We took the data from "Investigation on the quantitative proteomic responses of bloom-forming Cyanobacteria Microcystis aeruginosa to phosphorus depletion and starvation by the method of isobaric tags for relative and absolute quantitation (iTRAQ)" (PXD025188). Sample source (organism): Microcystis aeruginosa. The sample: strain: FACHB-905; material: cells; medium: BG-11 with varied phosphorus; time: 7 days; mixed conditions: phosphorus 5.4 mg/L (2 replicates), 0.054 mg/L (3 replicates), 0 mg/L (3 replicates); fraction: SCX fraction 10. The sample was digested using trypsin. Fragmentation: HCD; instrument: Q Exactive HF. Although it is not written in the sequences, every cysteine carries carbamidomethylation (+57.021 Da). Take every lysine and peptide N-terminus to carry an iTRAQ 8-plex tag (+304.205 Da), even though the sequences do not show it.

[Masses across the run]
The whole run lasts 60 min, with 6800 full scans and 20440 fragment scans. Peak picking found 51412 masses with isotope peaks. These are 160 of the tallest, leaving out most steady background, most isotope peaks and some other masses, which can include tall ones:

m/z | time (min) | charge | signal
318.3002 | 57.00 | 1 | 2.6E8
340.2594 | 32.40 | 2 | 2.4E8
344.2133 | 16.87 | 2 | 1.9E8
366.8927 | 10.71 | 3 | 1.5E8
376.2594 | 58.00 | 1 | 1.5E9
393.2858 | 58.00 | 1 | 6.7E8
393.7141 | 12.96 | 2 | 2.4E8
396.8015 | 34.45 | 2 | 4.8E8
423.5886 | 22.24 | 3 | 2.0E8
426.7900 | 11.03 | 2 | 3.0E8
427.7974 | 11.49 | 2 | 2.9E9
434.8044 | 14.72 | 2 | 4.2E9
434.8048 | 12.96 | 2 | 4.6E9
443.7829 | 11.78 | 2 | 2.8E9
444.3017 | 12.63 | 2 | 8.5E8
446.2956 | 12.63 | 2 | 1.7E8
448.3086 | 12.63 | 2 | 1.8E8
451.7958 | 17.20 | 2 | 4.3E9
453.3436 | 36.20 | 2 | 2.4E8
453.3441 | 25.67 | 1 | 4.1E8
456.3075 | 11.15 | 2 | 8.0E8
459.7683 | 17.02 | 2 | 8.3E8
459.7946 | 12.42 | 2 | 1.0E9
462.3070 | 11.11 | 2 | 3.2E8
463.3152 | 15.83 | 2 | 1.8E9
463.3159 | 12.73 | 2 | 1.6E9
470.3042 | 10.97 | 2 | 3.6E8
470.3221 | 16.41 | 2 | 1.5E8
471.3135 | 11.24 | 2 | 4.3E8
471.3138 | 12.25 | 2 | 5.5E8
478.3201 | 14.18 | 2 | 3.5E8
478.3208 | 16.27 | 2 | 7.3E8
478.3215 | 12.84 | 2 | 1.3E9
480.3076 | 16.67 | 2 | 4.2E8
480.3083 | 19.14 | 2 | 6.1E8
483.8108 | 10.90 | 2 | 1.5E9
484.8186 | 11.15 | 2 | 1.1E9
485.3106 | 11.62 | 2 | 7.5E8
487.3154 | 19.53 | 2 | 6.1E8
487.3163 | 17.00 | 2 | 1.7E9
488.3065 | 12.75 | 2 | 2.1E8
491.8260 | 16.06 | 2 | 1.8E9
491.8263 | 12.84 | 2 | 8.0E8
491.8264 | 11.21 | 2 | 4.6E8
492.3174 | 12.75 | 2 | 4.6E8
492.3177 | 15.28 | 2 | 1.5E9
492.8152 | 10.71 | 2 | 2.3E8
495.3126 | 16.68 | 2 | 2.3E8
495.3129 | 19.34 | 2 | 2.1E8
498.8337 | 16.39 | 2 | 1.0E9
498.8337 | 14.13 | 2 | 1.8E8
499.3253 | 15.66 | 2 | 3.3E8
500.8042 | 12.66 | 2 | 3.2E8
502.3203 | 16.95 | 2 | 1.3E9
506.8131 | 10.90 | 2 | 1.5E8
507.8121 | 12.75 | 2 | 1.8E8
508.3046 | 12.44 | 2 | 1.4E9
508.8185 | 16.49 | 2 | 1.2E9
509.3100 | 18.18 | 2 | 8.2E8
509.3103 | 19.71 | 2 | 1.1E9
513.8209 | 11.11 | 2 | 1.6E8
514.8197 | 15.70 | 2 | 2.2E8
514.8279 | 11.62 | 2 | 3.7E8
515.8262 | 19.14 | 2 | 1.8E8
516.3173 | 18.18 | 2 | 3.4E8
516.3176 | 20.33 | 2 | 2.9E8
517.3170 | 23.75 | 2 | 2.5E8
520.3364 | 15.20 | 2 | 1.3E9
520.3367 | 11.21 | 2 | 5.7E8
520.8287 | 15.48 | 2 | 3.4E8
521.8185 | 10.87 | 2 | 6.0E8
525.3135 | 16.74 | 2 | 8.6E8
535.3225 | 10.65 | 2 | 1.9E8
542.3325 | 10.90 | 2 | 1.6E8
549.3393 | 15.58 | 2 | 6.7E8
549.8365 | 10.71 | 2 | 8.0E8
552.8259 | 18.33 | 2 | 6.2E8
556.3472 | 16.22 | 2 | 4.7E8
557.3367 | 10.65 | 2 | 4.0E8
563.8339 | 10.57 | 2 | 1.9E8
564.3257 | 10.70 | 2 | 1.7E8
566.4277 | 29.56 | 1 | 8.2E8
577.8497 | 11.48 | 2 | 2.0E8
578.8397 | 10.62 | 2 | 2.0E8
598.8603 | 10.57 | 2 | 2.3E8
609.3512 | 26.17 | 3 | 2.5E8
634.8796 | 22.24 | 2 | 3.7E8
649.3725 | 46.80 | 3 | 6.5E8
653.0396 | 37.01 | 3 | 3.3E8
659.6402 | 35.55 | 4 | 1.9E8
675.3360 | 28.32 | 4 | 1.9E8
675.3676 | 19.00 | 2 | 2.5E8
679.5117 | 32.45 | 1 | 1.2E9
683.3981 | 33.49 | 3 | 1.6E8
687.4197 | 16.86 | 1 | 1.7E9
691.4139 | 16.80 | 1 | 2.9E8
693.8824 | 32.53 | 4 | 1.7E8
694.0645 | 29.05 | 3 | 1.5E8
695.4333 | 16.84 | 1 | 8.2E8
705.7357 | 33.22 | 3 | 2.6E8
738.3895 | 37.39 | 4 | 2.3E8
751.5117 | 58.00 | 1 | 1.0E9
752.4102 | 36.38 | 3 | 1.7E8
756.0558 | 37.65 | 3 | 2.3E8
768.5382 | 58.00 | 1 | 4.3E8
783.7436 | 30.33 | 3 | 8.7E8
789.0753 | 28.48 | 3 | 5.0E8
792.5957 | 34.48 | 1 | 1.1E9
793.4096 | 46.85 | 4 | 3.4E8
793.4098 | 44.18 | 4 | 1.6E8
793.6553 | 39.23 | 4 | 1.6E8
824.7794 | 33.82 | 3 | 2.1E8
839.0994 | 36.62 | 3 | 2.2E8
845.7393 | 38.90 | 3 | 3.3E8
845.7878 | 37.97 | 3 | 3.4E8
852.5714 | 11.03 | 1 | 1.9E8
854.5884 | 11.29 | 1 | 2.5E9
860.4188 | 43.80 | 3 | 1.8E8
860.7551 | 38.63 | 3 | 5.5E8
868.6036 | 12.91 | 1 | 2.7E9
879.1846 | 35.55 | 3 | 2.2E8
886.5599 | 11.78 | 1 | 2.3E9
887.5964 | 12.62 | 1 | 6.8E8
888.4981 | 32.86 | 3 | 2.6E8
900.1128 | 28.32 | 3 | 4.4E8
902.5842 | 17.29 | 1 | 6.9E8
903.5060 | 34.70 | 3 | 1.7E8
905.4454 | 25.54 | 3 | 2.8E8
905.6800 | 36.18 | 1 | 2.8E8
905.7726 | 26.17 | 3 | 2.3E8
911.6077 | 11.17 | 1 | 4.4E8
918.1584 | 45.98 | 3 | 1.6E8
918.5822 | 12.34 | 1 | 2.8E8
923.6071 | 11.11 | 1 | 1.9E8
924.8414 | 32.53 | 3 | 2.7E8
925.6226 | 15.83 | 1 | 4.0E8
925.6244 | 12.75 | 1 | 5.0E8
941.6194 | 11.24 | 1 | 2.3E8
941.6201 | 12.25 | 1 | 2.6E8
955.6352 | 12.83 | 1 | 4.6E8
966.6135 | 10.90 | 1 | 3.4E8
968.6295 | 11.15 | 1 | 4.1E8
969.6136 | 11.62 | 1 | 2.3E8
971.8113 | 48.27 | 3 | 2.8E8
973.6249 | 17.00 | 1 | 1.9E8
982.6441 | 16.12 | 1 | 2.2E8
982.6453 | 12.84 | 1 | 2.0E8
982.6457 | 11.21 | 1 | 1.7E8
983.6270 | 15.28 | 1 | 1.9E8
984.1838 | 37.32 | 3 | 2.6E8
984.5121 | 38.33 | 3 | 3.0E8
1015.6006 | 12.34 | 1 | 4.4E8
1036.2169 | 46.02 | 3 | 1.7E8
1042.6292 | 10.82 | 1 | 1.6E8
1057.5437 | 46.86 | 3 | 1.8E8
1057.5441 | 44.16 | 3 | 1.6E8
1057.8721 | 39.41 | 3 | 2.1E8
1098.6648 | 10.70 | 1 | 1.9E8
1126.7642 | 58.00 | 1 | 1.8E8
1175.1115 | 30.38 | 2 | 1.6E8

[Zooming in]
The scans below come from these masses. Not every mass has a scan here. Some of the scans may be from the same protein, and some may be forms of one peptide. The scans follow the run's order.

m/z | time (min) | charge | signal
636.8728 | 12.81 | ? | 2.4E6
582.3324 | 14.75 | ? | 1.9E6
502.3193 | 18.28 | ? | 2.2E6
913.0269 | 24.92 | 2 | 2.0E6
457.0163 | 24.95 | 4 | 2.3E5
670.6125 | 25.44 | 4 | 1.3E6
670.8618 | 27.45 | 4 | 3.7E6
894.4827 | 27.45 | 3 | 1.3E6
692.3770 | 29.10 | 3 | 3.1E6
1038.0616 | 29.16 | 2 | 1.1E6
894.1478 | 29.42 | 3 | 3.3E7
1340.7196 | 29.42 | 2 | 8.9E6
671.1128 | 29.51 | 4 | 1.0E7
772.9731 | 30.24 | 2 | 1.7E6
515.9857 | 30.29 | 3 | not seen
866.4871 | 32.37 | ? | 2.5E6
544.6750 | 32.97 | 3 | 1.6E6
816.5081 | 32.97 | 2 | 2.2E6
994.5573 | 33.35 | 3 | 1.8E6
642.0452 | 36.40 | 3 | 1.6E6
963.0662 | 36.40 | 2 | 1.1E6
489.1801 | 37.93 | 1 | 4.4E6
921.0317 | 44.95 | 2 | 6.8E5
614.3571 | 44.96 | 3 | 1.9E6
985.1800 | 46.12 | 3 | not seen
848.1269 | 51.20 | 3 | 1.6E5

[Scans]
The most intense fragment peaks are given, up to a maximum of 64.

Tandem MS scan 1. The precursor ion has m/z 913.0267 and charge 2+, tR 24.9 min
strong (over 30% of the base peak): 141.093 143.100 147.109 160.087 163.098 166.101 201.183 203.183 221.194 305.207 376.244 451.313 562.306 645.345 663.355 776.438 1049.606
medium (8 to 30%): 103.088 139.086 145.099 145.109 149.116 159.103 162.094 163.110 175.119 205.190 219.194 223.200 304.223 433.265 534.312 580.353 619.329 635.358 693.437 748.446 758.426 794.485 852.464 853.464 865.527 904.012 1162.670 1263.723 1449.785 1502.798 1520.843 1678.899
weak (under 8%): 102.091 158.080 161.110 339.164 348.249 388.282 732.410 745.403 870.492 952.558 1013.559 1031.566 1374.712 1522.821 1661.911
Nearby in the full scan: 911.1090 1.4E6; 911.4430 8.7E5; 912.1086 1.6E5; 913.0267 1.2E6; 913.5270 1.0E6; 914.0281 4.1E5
Annotation: y1 +K 451.313, y2 +E 580.353, y3 +I 693.437, y4 +T 794.485, y5 +A 865.527, y6 +S 952.558, y7 +P 1049.606, y8 +L 1162.670, y9 +T 1263.723, y11 +GE 1449.785, b1 +A 376.244, b2 +G 433.265, b3 +E 562.306, b4 +T 663.355, b5 +L 776.438, b8 +PSA 1031.566, b11 +TIE 1374.712, b4-18 645.345, b5-18 758.426, b8-18 1013.559, a1 348.249, a3 534.312, a4 635.358, a5 748.446, p-18^2+ 904.012, cleaved tag 305.207
Top candidate: AGETLPSATIEK
Assignment confidence: confident, 99%

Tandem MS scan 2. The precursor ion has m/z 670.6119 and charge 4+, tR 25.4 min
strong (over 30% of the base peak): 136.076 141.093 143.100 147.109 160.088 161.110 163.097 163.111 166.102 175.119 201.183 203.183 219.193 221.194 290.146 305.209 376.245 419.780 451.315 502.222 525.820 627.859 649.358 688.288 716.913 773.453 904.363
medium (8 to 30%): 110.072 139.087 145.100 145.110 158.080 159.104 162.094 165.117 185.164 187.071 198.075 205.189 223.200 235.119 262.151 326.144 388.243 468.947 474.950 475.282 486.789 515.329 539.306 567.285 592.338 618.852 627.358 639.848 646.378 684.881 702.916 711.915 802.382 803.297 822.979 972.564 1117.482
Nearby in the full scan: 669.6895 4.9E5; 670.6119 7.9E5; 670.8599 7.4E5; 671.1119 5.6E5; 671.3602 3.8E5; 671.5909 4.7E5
Annotation: y1 +R 175.119, y2 +D 290.146, y4 +PD 502.222, y6 +GE 688.288, y8 +TD 904.363, b2^2+ +TK 419.780, b4^2+ +PN(deam) 525.820, b6^2+ +GE 618.852, b8-18^2+ 716.913, b9-18^2+ 773.453, b10-18^2+ 822.979, cleaved tag 305.209
Top candidate: TKPN(deam)GETILVITDGEPDDR
Assignment confidence: probable, 90%

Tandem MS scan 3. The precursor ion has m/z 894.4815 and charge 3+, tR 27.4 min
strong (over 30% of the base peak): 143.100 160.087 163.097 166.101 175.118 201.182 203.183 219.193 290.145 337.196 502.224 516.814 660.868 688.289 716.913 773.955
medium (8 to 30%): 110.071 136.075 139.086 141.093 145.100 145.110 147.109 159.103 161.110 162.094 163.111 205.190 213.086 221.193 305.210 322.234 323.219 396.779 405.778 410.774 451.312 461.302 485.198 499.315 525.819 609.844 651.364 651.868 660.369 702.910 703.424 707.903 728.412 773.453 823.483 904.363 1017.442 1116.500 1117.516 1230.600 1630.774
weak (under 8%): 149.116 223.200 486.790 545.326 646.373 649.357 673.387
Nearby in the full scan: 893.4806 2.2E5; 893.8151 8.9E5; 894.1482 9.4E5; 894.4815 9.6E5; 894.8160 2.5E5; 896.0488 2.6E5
Annotation: y1 +R 175.118, y2 +D 290.145, y4 +PD 502.224, y6 +GE 688.289, y8 +TD 904.363, y9 +I 1017.442, y10 +V 1116.500, b4^2+ 525.819, y4-17 485.198, b2-18^2+ 410.774, b4-18^2+ 516.814, b5-18^2+ 545.326, b6-18^2+ 609.844, b7-18^2+ 660.369, b7-17^2+ 660.868, b8-18^2+ 716.913, b9-18^2+ 773.453, b9-17^2+ 773.955, b10-17^2+ 823.483, internal PN(deam) 213.086, cleaved tag 305.210
Top candidate: TKPN(deam)GETILVITDGEPDDR with an M+2 precursor
Assignment confidence: probable, 85%
Competing matches: other [unlikely, 15%]

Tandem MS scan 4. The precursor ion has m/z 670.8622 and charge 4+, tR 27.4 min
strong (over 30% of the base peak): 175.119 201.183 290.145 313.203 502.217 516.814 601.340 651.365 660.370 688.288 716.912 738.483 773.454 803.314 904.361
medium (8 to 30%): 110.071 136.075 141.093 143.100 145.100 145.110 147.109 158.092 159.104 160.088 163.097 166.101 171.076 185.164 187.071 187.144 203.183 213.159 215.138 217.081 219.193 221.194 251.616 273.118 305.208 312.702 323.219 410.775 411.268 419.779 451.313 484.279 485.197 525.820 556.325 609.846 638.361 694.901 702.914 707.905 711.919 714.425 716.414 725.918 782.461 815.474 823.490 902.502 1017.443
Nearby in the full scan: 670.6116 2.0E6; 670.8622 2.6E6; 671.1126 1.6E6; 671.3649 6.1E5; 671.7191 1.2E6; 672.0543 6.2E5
Annotation: y1 +R 175.119, y2 +D 290.145, y4^2+ +PD 251.616, y6 +GE 688.288, y7 +D 803.314, y8 +T 904.361, y9 +I 1017.443, b2^2+ +TK 419.779, b4^2+ +PN(deam) 525.820, b8^2+ 725.918, b9^2+ +L 782.461, y1-17 158.092, y2-17 273.118, y4-17 485.197, b2-18^2+ 410.775, b2-17^2+ 411.268, b4-18^2+ 516.814, b6-18^2+ 609.846, b7-18^2+ 660.370, b8-18^2+ 716.912, b9-18^2+ 773.454, internal LV-28 185.164, internal GE 187.071, internal TI-28 187.144, internal LV 213.159, internal TI 215.138, internal TD 217.081
Top candidate: TKPN(deam)GETILVITDGEPDDR with an M+1 precursor
Assignment confidence: probable, 90%

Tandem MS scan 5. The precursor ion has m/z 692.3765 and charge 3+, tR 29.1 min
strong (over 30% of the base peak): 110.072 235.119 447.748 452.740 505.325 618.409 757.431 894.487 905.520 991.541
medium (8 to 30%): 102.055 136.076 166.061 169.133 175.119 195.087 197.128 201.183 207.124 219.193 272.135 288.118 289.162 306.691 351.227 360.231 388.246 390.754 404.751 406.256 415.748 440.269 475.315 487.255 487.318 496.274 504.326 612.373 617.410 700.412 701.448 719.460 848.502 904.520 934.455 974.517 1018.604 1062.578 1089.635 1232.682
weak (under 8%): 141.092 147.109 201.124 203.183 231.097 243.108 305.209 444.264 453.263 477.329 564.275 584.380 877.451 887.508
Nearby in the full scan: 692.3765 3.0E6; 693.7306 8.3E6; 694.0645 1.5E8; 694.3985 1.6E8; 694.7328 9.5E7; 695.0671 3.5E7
Annotation: y1 +R 175.119, y6 564.275, y10 934.455, b2 +LG 475.315, b3 +H 612.373, b3^2+ 306.691, b5^2+ +PV 404.751, b6^2+ +A 440.269, a3 584.380, imm(H) 110.072, imm(Y) 136.076, cleaved tag 305.209
Top candidate: LGHPVAYVGDVVGTGSSR
Assignment confidence: probable, 90%

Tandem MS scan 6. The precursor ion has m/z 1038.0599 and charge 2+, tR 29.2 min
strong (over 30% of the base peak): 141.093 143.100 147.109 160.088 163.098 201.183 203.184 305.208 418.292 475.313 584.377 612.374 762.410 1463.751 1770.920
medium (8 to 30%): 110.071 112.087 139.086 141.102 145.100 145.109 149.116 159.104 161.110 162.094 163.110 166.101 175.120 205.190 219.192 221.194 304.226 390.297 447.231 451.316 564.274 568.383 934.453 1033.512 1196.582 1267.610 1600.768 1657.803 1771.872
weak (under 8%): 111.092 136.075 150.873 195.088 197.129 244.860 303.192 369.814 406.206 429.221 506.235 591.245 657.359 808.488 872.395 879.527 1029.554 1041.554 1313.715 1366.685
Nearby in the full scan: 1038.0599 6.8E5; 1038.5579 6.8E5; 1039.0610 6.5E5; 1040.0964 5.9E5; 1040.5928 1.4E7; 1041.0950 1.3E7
Same neutral mass as scan 5, at another charge and at about the same time. Shared peaks include that scan's b2, b3, y1, y6 and y10.
Annotation: y1 +R 175.120, y4 +GSS 406.206, y6 +GT 564.274, y8 +VV 762.410, y10 +GD 934.453, y11 +V 1033.512, y12 +Y 1196.582, y13 +A 1267.610, y14 +V 1366.685, y15 +P 1463.751, y16 +H 1600.768, y17 +G 1657.803, b1 +L 418.292, b2 +G 475.313, b3 +H 612.374, b5 +PV 808.488, b6 +A 879.527, b10 1313.715, b10^2+ 657.359, a1 390.297, a3 584.377, p-17^2+ 1029.554, internal GH 195.088, internal PV 197.129, imm(H) 110.071, imm(R-17) 112.087, imm(Y) 136.075, cleaved tag 305.208
Top candidate: LGHPVAYVGDVVGTGSSR
Assignment confidence: confident, 99%

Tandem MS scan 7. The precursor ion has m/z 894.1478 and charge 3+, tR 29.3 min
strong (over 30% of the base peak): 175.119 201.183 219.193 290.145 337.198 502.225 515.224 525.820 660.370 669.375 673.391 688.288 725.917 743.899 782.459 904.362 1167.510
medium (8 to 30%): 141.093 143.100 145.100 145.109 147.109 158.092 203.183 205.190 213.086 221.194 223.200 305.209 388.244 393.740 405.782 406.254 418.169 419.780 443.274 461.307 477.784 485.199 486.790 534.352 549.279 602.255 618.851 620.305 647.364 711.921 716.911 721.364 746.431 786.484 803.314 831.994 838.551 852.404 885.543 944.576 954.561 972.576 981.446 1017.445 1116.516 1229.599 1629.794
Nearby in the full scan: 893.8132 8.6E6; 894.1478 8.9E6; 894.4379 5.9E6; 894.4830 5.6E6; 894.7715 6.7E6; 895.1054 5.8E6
Annotation: y1 +R 175.119, y2 +D 290.145, y4 +PD 502.225, y6 +GE 688.288, y7 +D 803.314, y8 +T 904.362, y9 +I 1017.445, y10 +V 1116.516, y11 +L 1229.599, y15 1629.794, b1 +T 406.254, b2 +K 838.551, b2^2+ 419.780, b4^2+ +PN(deam) 525.820, b6^2+ +GE 618.851, b7^2+ +T 669.375, b8^2+ +I 725.917, b9^2+ +L 782.459, b10^2+ +V 831.994, y1-17 158.092, y4-17 485.199, b7-18^2+ 660.370, b8-18^2+ 716.911, internal PN(deam) 213.086, cleaved tag 305.209
Top candidate: TKPN(deam)GETILVITDGEPDDR with an M+1 precursor
Assignment confidence: probable, 90%

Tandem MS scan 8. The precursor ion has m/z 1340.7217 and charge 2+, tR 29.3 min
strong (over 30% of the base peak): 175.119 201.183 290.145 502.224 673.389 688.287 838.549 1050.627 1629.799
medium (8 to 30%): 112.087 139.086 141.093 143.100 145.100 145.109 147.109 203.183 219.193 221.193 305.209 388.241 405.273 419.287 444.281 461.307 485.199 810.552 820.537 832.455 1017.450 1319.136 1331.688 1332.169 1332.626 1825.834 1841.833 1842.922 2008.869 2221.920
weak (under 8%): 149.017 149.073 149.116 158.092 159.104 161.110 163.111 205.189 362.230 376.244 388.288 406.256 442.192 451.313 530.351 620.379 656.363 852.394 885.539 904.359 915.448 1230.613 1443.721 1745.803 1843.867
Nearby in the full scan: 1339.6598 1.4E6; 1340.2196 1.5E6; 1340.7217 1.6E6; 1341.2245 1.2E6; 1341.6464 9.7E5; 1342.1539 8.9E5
Annotation: y1 +R 175.119, y2 +D 290.145, y4 +PD 502.224, y6 +GE 688.287, y8 +TD 904.359, y9 +I 1017.450, y13 1443.721, y15 +GE 1629.799, b1 +T 406.256, b2 +K 838.549, b4 +PN(deam) 1050.627, y1-17 158.092, y4-17 485.199, b2-18 820.537, a2 810.552, p-17^2+ 1331.688, imm(R-17) 112.087, cleaved tag 305.209
Top candidate: TKPN(deam)GETILVITDGEPDDR with an M+1 precursor
Assignment confidence: probable, 85%
Competing matches: other [unlikely, 15%]

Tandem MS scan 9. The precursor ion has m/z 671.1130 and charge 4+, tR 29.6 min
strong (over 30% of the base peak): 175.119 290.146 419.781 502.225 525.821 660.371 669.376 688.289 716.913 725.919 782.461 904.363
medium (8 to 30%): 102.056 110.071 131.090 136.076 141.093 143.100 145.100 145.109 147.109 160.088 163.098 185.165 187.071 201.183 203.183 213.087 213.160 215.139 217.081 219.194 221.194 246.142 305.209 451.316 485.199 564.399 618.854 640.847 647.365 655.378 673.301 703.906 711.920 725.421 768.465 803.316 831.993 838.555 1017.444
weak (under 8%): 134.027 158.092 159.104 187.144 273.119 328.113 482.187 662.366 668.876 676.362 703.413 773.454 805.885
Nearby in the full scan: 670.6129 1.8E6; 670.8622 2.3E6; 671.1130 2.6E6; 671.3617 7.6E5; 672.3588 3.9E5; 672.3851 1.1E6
Annotation: y1 +R 175.119, y2 +D 290.146, y4 +PD 502.225, y6 +GE 688.289, y7 +D 803.316, y8 +T 904.363, y9 +I 1017.444, b2 +TK 838.555, b2^2+ 419.781, b4^2+ +PN(deam) 525.821, b6^2+ +GE 618.854, b7^2+ +T 669.376, b8^2+ +I 725.919, b9^2+ +L 782.461, b10^2+ +V 831.993, y1-17 158.092, y2-17 273.119, y4-17 485.199, b7-18^2+ 660.371, b8-18^2+ 716.913, b9-18^2+ 773.454, internal LV-28 185.165, internal GE 187.071, internal TI-28 187.144, internal PN(deam) 213.087, internal LV 213.160, internal TI 215.139, internal TD 217.081, internal PDD 328.113, imm(E) 102.056, cleaved tag 305.209
Top candidate: TKPN(deam)GETILVITDGEPDDR with an M+2 precursor
Assignment confidence: probable, 90%

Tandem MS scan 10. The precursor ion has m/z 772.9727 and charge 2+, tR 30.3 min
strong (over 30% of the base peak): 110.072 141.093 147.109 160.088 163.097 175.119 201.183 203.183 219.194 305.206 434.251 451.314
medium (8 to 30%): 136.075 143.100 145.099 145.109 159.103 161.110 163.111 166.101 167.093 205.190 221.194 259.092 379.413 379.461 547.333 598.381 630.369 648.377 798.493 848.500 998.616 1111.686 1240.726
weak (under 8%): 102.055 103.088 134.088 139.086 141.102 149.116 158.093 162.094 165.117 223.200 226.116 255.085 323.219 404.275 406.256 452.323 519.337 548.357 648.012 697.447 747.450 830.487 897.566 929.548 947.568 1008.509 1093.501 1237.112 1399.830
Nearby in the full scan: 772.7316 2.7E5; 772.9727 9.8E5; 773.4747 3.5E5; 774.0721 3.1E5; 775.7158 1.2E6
Annotation: y1 +K 451.314, y2 +F 598.381, y3 +V 697.447, y4 +T 798.493, y5 +V 897.566, y6 +T 998.616, y7 +I 1111.686, b1 +E 434.251, b2 +I 547.333, b3 +T 648.377, b4 +V 747.450, b5 +T 848.500, b6 +V 947.568, b3-18 630.369, b5-18 830.487, b6-18 929.548, a1 406.256, a2 519.337, imm(E) 102.055
Top candidate: EITVTVFK
Assignment confidence: confident, 99%

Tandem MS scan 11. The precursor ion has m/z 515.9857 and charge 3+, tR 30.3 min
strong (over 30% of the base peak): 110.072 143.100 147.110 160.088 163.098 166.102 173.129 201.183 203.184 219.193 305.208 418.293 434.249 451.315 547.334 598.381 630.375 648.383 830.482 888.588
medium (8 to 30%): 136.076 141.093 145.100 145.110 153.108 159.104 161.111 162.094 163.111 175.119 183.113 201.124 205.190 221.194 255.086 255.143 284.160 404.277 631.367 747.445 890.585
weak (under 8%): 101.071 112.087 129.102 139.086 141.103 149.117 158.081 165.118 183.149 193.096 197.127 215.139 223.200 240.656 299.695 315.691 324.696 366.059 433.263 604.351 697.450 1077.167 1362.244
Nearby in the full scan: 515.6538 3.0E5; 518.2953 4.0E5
Annotation: y1 +K 451.315, y2 +F 598.381, y2^2+ 299.695, y3 +V 697.450, b1 +E 434.249, b2 +I 547.334, b3 +T 648.383, b4 +V 747.445, b3-18 630.375, b5-18 830.482, cleaved tag 305.208
Top candidate: EITVTVFK with an M+1 precursor
Assignment confidence: confident, 99%

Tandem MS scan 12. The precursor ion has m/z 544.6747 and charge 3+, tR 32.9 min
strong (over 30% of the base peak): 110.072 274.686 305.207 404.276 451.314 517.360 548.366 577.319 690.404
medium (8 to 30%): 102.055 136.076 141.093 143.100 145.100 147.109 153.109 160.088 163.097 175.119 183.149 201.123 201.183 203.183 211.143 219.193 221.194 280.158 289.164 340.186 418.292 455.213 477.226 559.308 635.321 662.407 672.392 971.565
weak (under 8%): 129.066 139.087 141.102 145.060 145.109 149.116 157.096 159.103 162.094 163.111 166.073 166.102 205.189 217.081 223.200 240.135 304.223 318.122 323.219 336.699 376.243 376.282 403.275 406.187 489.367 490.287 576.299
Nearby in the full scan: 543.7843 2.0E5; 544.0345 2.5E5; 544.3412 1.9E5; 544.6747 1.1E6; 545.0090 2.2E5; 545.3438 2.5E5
Annotation: y1 +K 451.314, y2 +P 548.366, y2^2+ 274.686, b1 +V 404.276, b2 +I 517.360, b6 971.565, a1 376.282, a2 489.367, internal PLE 340.186, internal PLED 455.213, imm(E) 102.055, cleaved tag 305.207
Top candidate: VIPLEDLPK
Assignment confidence: confident, 98%

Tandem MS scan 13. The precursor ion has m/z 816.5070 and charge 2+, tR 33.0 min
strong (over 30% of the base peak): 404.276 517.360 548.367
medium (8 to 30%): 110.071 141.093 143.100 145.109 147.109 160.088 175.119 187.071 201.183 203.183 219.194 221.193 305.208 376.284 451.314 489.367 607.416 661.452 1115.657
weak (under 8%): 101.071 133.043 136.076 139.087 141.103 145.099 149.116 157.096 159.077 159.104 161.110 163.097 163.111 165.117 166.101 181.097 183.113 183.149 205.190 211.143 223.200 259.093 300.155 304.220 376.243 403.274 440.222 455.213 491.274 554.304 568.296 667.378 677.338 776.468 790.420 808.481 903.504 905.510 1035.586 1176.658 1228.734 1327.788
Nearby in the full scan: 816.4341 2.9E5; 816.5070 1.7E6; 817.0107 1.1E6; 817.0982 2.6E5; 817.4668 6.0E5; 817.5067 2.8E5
Same neutral mass as scan 12, at another charge and at about the same time. Shared peaks include scan 12's b1, b2, y1 and y2.
Annotation: y1 +K 451.314, y2 +P 548.367, y3 +L 661.452, y4 +D 776.468, y5 +E 905.510, y7 +PL 1115.657, y8 +I 1228.734, b1 +V 404.276, b2 +I 517.360, a1 376.284, a2 489.367, internal IP-28 183.149, internal IP 211.143, internal PLEDL 568.296, cleaved tag 305.208
Top candidate: VIPLEDLPK
Assignment confidence: confident, 99%

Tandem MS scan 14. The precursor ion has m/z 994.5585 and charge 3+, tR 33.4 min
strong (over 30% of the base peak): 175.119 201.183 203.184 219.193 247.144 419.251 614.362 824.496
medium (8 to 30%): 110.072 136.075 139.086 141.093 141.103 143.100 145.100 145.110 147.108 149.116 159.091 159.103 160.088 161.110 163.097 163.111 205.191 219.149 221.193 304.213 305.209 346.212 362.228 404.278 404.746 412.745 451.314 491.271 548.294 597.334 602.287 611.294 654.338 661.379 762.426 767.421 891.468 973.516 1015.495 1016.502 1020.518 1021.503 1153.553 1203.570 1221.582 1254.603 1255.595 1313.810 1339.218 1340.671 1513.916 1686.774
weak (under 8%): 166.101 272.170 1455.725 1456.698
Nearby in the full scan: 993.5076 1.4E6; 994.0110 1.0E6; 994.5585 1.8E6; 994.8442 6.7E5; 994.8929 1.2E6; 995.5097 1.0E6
Annotation: y1 +R 175.119, y6 614.362, y8 +PI 824.496, y8^2+ 412.745, y10 +GK 1313.810, y12 +SL 1513.916, b1 +N 419.251, b2 +E 548.294, b3 +L 661.379, b4 +T 762.426, b5 +E 891.468, b6 +E 1020.518, b8 +NS 1221.582, y6-17 597.334, b8-18 1203.570, cleaved tag 305.209
Top candidate: NELTEENSFVSLGKPIPGATIR with an M+1 precursor
Assignment confidence: confident, 99%

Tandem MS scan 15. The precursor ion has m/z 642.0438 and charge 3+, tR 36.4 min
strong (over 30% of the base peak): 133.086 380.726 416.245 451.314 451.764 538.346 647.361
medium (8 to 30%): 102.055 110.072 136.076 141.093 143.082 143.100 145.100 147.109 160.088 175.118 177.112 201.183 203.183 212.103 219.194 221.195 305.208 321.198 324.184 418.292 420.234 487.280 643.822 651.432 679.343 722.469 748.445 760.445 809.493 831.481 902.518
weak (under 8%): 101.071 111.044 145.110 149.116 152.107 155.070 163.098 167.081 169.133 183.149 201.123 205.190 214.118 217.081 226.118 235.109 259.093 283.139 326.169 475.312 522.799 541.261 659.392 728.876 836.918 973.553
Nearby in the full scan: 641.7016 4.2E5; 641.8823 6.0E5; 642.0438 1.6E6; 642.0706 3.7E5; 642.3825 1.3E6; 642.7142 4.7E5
Annotation: y1 +K 451.314, y2 +S 538.346, y3 +L 651.432, y4 +A 722.469, y5 +S 809.493, b1 +D 420.234, b3 +IN 647.361, b4 +I 760.445, b5 +A 831.481, b6 +A 902.518, b7 +A 973.553, internal AAA 214.118, cleaved tag 305.208
Top candidate: DINIAAAAASALSK
Assignment confidence: confident, 99%

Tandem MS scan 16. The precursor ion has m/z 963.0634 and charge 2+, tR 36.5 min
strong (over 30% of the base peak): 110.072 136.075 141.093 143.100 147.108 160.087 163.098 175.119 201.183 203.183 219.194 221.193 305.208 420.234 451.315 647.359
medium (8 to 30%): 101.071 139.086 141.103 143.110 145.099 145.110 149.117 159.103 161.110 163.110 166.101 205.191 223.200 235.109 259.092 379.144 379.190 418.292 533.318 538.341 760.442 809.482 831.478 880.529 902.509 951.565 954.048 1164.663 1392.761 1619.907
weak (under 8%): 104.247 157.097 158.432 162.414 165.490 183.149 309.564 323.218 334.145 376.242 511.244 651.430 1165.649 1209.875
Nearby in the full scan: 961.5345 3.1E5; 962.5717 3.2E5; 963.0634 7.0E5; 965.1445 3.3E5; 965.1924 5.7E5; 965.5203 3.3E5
Annotation: y1 +K 451.315, y2 +S 538.341, y3 +L 651.430, y6 +ASA 880.529, y7 +A 951.565, b1 +D 420.234, b2 +I 533.318, b3 +N 647.359, b4 +I 760.442, b5 +A 831.478, b6 +A 902.509, p-17^2+ 954.048, cleaved tag 305.208
Top candidate: DINIAAAAASALSK with an M+1 precursor
Assignment confidence: confident, 99%

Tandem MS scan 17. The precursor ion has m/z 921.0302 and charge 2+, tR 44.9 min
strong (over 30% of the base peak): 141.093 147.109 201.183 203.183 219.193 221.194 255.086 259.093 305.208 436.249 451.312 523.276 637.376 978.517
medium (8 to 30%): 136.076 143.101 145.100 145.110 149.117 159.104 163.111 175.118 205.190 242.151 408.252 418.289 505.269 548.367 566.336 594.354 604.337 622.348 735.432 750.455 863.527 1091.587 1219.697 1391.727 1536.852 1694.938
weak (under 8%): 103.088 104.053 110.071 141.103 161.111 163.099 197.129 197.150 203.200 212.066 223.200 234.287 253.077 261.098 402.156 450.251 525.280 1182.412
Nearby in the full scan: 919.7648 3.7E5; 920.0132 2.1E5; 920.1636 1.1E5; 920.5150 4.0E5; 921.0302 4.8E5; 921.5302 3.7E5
Annotation: y1 +K 451.312, y2 +D 566.336, y3 +A 637.376, y4 +I 750.455, y5 +L 863.527, y8 +LQD 1219.697, b1 +M 436.249, b2 +S 523.276, b3 +V 622.348, b4 +L 735.432, b6 +QD 978.517, b7 +L 1091.587, b2-18 505.269, b3-18 604.337, a1 408.252, a3 594.354, imm(M) 104.053, cleaved tag 305.208
Top candidate: MSVLQDLIADK
Assignment confidence: confident, 99%

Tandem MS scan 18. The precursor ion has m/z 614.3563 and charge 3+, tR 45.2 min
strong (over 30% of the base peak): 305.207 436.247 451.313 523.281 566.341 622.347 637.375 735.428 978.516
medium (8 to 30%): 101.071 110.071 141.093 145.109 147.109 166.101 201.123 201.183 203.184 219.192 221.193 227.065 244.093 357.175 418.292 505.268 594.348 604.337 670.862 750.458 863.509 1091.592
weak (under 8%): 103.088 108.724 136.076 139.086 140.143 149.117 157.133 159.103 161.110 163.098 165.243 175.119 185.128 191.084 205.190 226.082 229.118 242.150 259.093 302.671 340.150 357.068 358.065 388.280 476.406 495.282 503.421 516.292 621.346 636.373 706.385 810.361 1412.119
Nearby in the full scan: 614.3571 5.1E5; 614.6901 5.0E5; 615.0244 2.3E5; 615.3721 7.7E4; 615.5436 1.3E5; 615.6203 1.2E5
Same neutral mass as scan 17, at another charge and at about the same time. Shared peaks include that scan's b3, b4, b6, b7, y1, y2, y3 and y4.
Annotation: y1 +K 451.313, y2 +D 566.341, y3 +A 637.375, y4 +I 750.458, b1 +M 436.247, b2 +S 523.281, b3 +V 622.347, b4 +L 735.428, b6 +QD 978.516, b7 +L 1091.592, b2-18 505.268, b3-18 604.337, a2 495.282, a3 594.348, internal IA-28 157.133, internal IA 185.128, internal DL-28 201.123, internal DL 229.118, internal LQD 357.175, imm(Q) 101.071, cleaved tag 305.207
Top candidate: MSVLQDLIADK
Assignment confidence: confident, 99%

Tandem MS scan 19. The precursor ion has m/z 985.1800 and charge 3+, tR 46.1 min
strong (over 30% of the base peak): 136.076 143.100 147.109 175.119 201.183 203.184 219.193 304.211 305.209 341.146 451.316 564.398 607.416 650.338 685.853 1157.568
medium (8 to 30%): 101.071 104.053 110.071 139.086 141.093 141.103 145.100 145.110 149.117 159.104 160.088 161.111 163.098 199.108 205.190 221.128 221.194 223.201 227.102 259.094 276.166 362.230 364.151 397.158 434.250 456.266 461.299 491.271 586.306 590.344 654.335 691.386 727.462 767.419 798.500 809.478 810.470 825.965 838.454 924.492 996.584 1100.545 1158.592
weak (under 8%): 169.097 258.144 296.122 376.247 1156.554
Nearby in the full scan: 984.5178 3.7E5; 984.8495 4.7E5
Annotation: y1 +K 451.316, y6^2+ 491.271, b1 +A 376.247, b6^2+ 456.266, b8^2+ +ME 586.306, b9^2+ +Q 650.338, b10^2+ +A 685.853, imm(Q) 101.071, imm(M) 104.053, imm(H) 110.071, cleaved tag 305.209
Top candidate: AIAVHDMEQAIMGTSLGVDMQK
Assignment confidence: unlikely, 35%
Competing matches: other [likely, 65%]

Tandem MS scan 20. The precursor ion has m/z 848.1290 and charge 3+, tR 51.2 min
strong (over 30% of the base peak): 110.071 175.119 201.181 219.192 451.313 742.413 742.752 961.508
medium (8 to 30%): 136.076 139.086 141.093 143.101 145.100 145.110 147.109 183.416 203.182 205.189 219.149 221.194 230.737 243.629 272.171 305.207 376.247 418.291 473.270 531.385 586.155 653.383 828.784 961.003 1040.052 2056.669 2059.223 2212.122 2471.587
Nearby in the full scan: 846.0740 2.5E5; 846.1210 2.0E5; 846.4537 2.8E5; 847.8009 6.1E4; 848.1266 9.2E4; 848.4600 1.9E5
Annotation: -
Top candidate: not identified

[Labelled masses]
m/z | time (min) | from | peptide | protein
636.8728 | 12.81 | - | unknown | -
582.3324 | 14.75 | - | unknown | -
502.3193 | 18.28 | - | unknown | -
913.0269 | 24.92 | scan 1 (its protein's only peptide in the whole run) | AGETLPSATIEK | efp (rests on one peptide)
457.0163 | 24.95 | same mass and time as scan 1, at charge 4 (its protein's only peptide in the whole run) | AGETLPSATIEK | efp (rests on one peptide)
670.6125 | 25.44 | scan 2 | TKPN(deam)GETILVITDGEPDDR | VWFA domain-containing protein (B0JPD6)
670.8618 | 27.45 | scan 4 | TKPN(deam)GETILVITDGEPDDR with an M+1 precursor | VWFA domain-containing protein (B0JPD6)
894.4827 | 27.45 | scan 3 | TKPN(deam)GETILVITDGEPDDR with an M+2 precursor | VWFA domain-containing protein (B0JPD6)
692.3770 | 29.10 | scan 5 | LGHPVAYVGDVVGTGSSR | Aconitate hydratase B (B0JK92)
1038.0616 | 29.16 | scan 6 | LGHPVAYVGDVVGTGSSR | Aconitate hydratase B (B0JK92)
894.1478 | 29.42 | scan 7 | TKPN(deam)GETILVITDGEPDDR with an M+1 precursor | VWFA domain-containing protein (B0JPD6)
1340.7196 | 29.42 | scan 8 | TKPN(deam)GETILVITDGEPDDR with an M+1 precursor | VWFA domain-containing protein (B0JPD6)
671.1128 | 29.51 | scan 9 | TKPN(deam)GETILVITDGEPDDR with an M+2 precursor | VWFA domain-containing protein (B0JPD6)
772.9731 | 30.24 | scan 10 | EITVTVFK | Aconitate hydratase B (B0JK92)
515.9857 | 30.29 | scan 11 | EITVTVFK with an M+1 precursor | Aconitate hydratase B (B0JK92)
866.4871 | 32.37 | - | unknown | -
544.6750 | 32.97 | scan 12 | VIPLEDLPK | Aconitate hydratase B (B0JK92)
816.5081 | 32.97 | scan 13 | VIPLEDLPK | Aconitate hydratase B (B0JK92)
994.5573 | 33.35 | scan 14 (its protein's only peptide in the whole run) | NELTEENSFVSLGKPIPGATIR with an M+1 precursor | mcyG (rests on one peptide)
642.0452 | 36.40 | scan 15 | DINIAAAAASALSK | Aconitate hydratase B (B0JK92)
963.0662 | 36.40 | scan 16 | DINIAAAAASALSK with an M+1 precursor | Aconitate hydratase B (B0JK92)
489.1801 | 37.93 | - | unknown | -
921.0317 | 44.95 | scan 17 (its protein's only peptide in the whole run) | MSVLQDLIADK | psbQ (rests on one peptide)
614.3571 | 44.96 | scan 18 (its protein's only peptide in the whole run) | MSVLQDLIADK | psbQ (rests on one peptide)
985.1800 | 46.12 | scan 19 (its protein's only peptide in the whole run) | AIAVHDMEQAIMGTSLGVDMQK (only a guess) | ornithine cyclodeaminase (B0JQW8), if the peptide is right (rests on one peptide)
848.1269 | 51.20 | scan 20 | unknown | -

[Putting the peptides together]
- Scans 5, 6, 10, 11, 12, 13, 15 and 16: 4 peptides of Aconitate hydratase B (MAE_61240, B0JK92). These scans cover residues 110-123, 166-173, 220-237 and 848-856 of its 869 residues.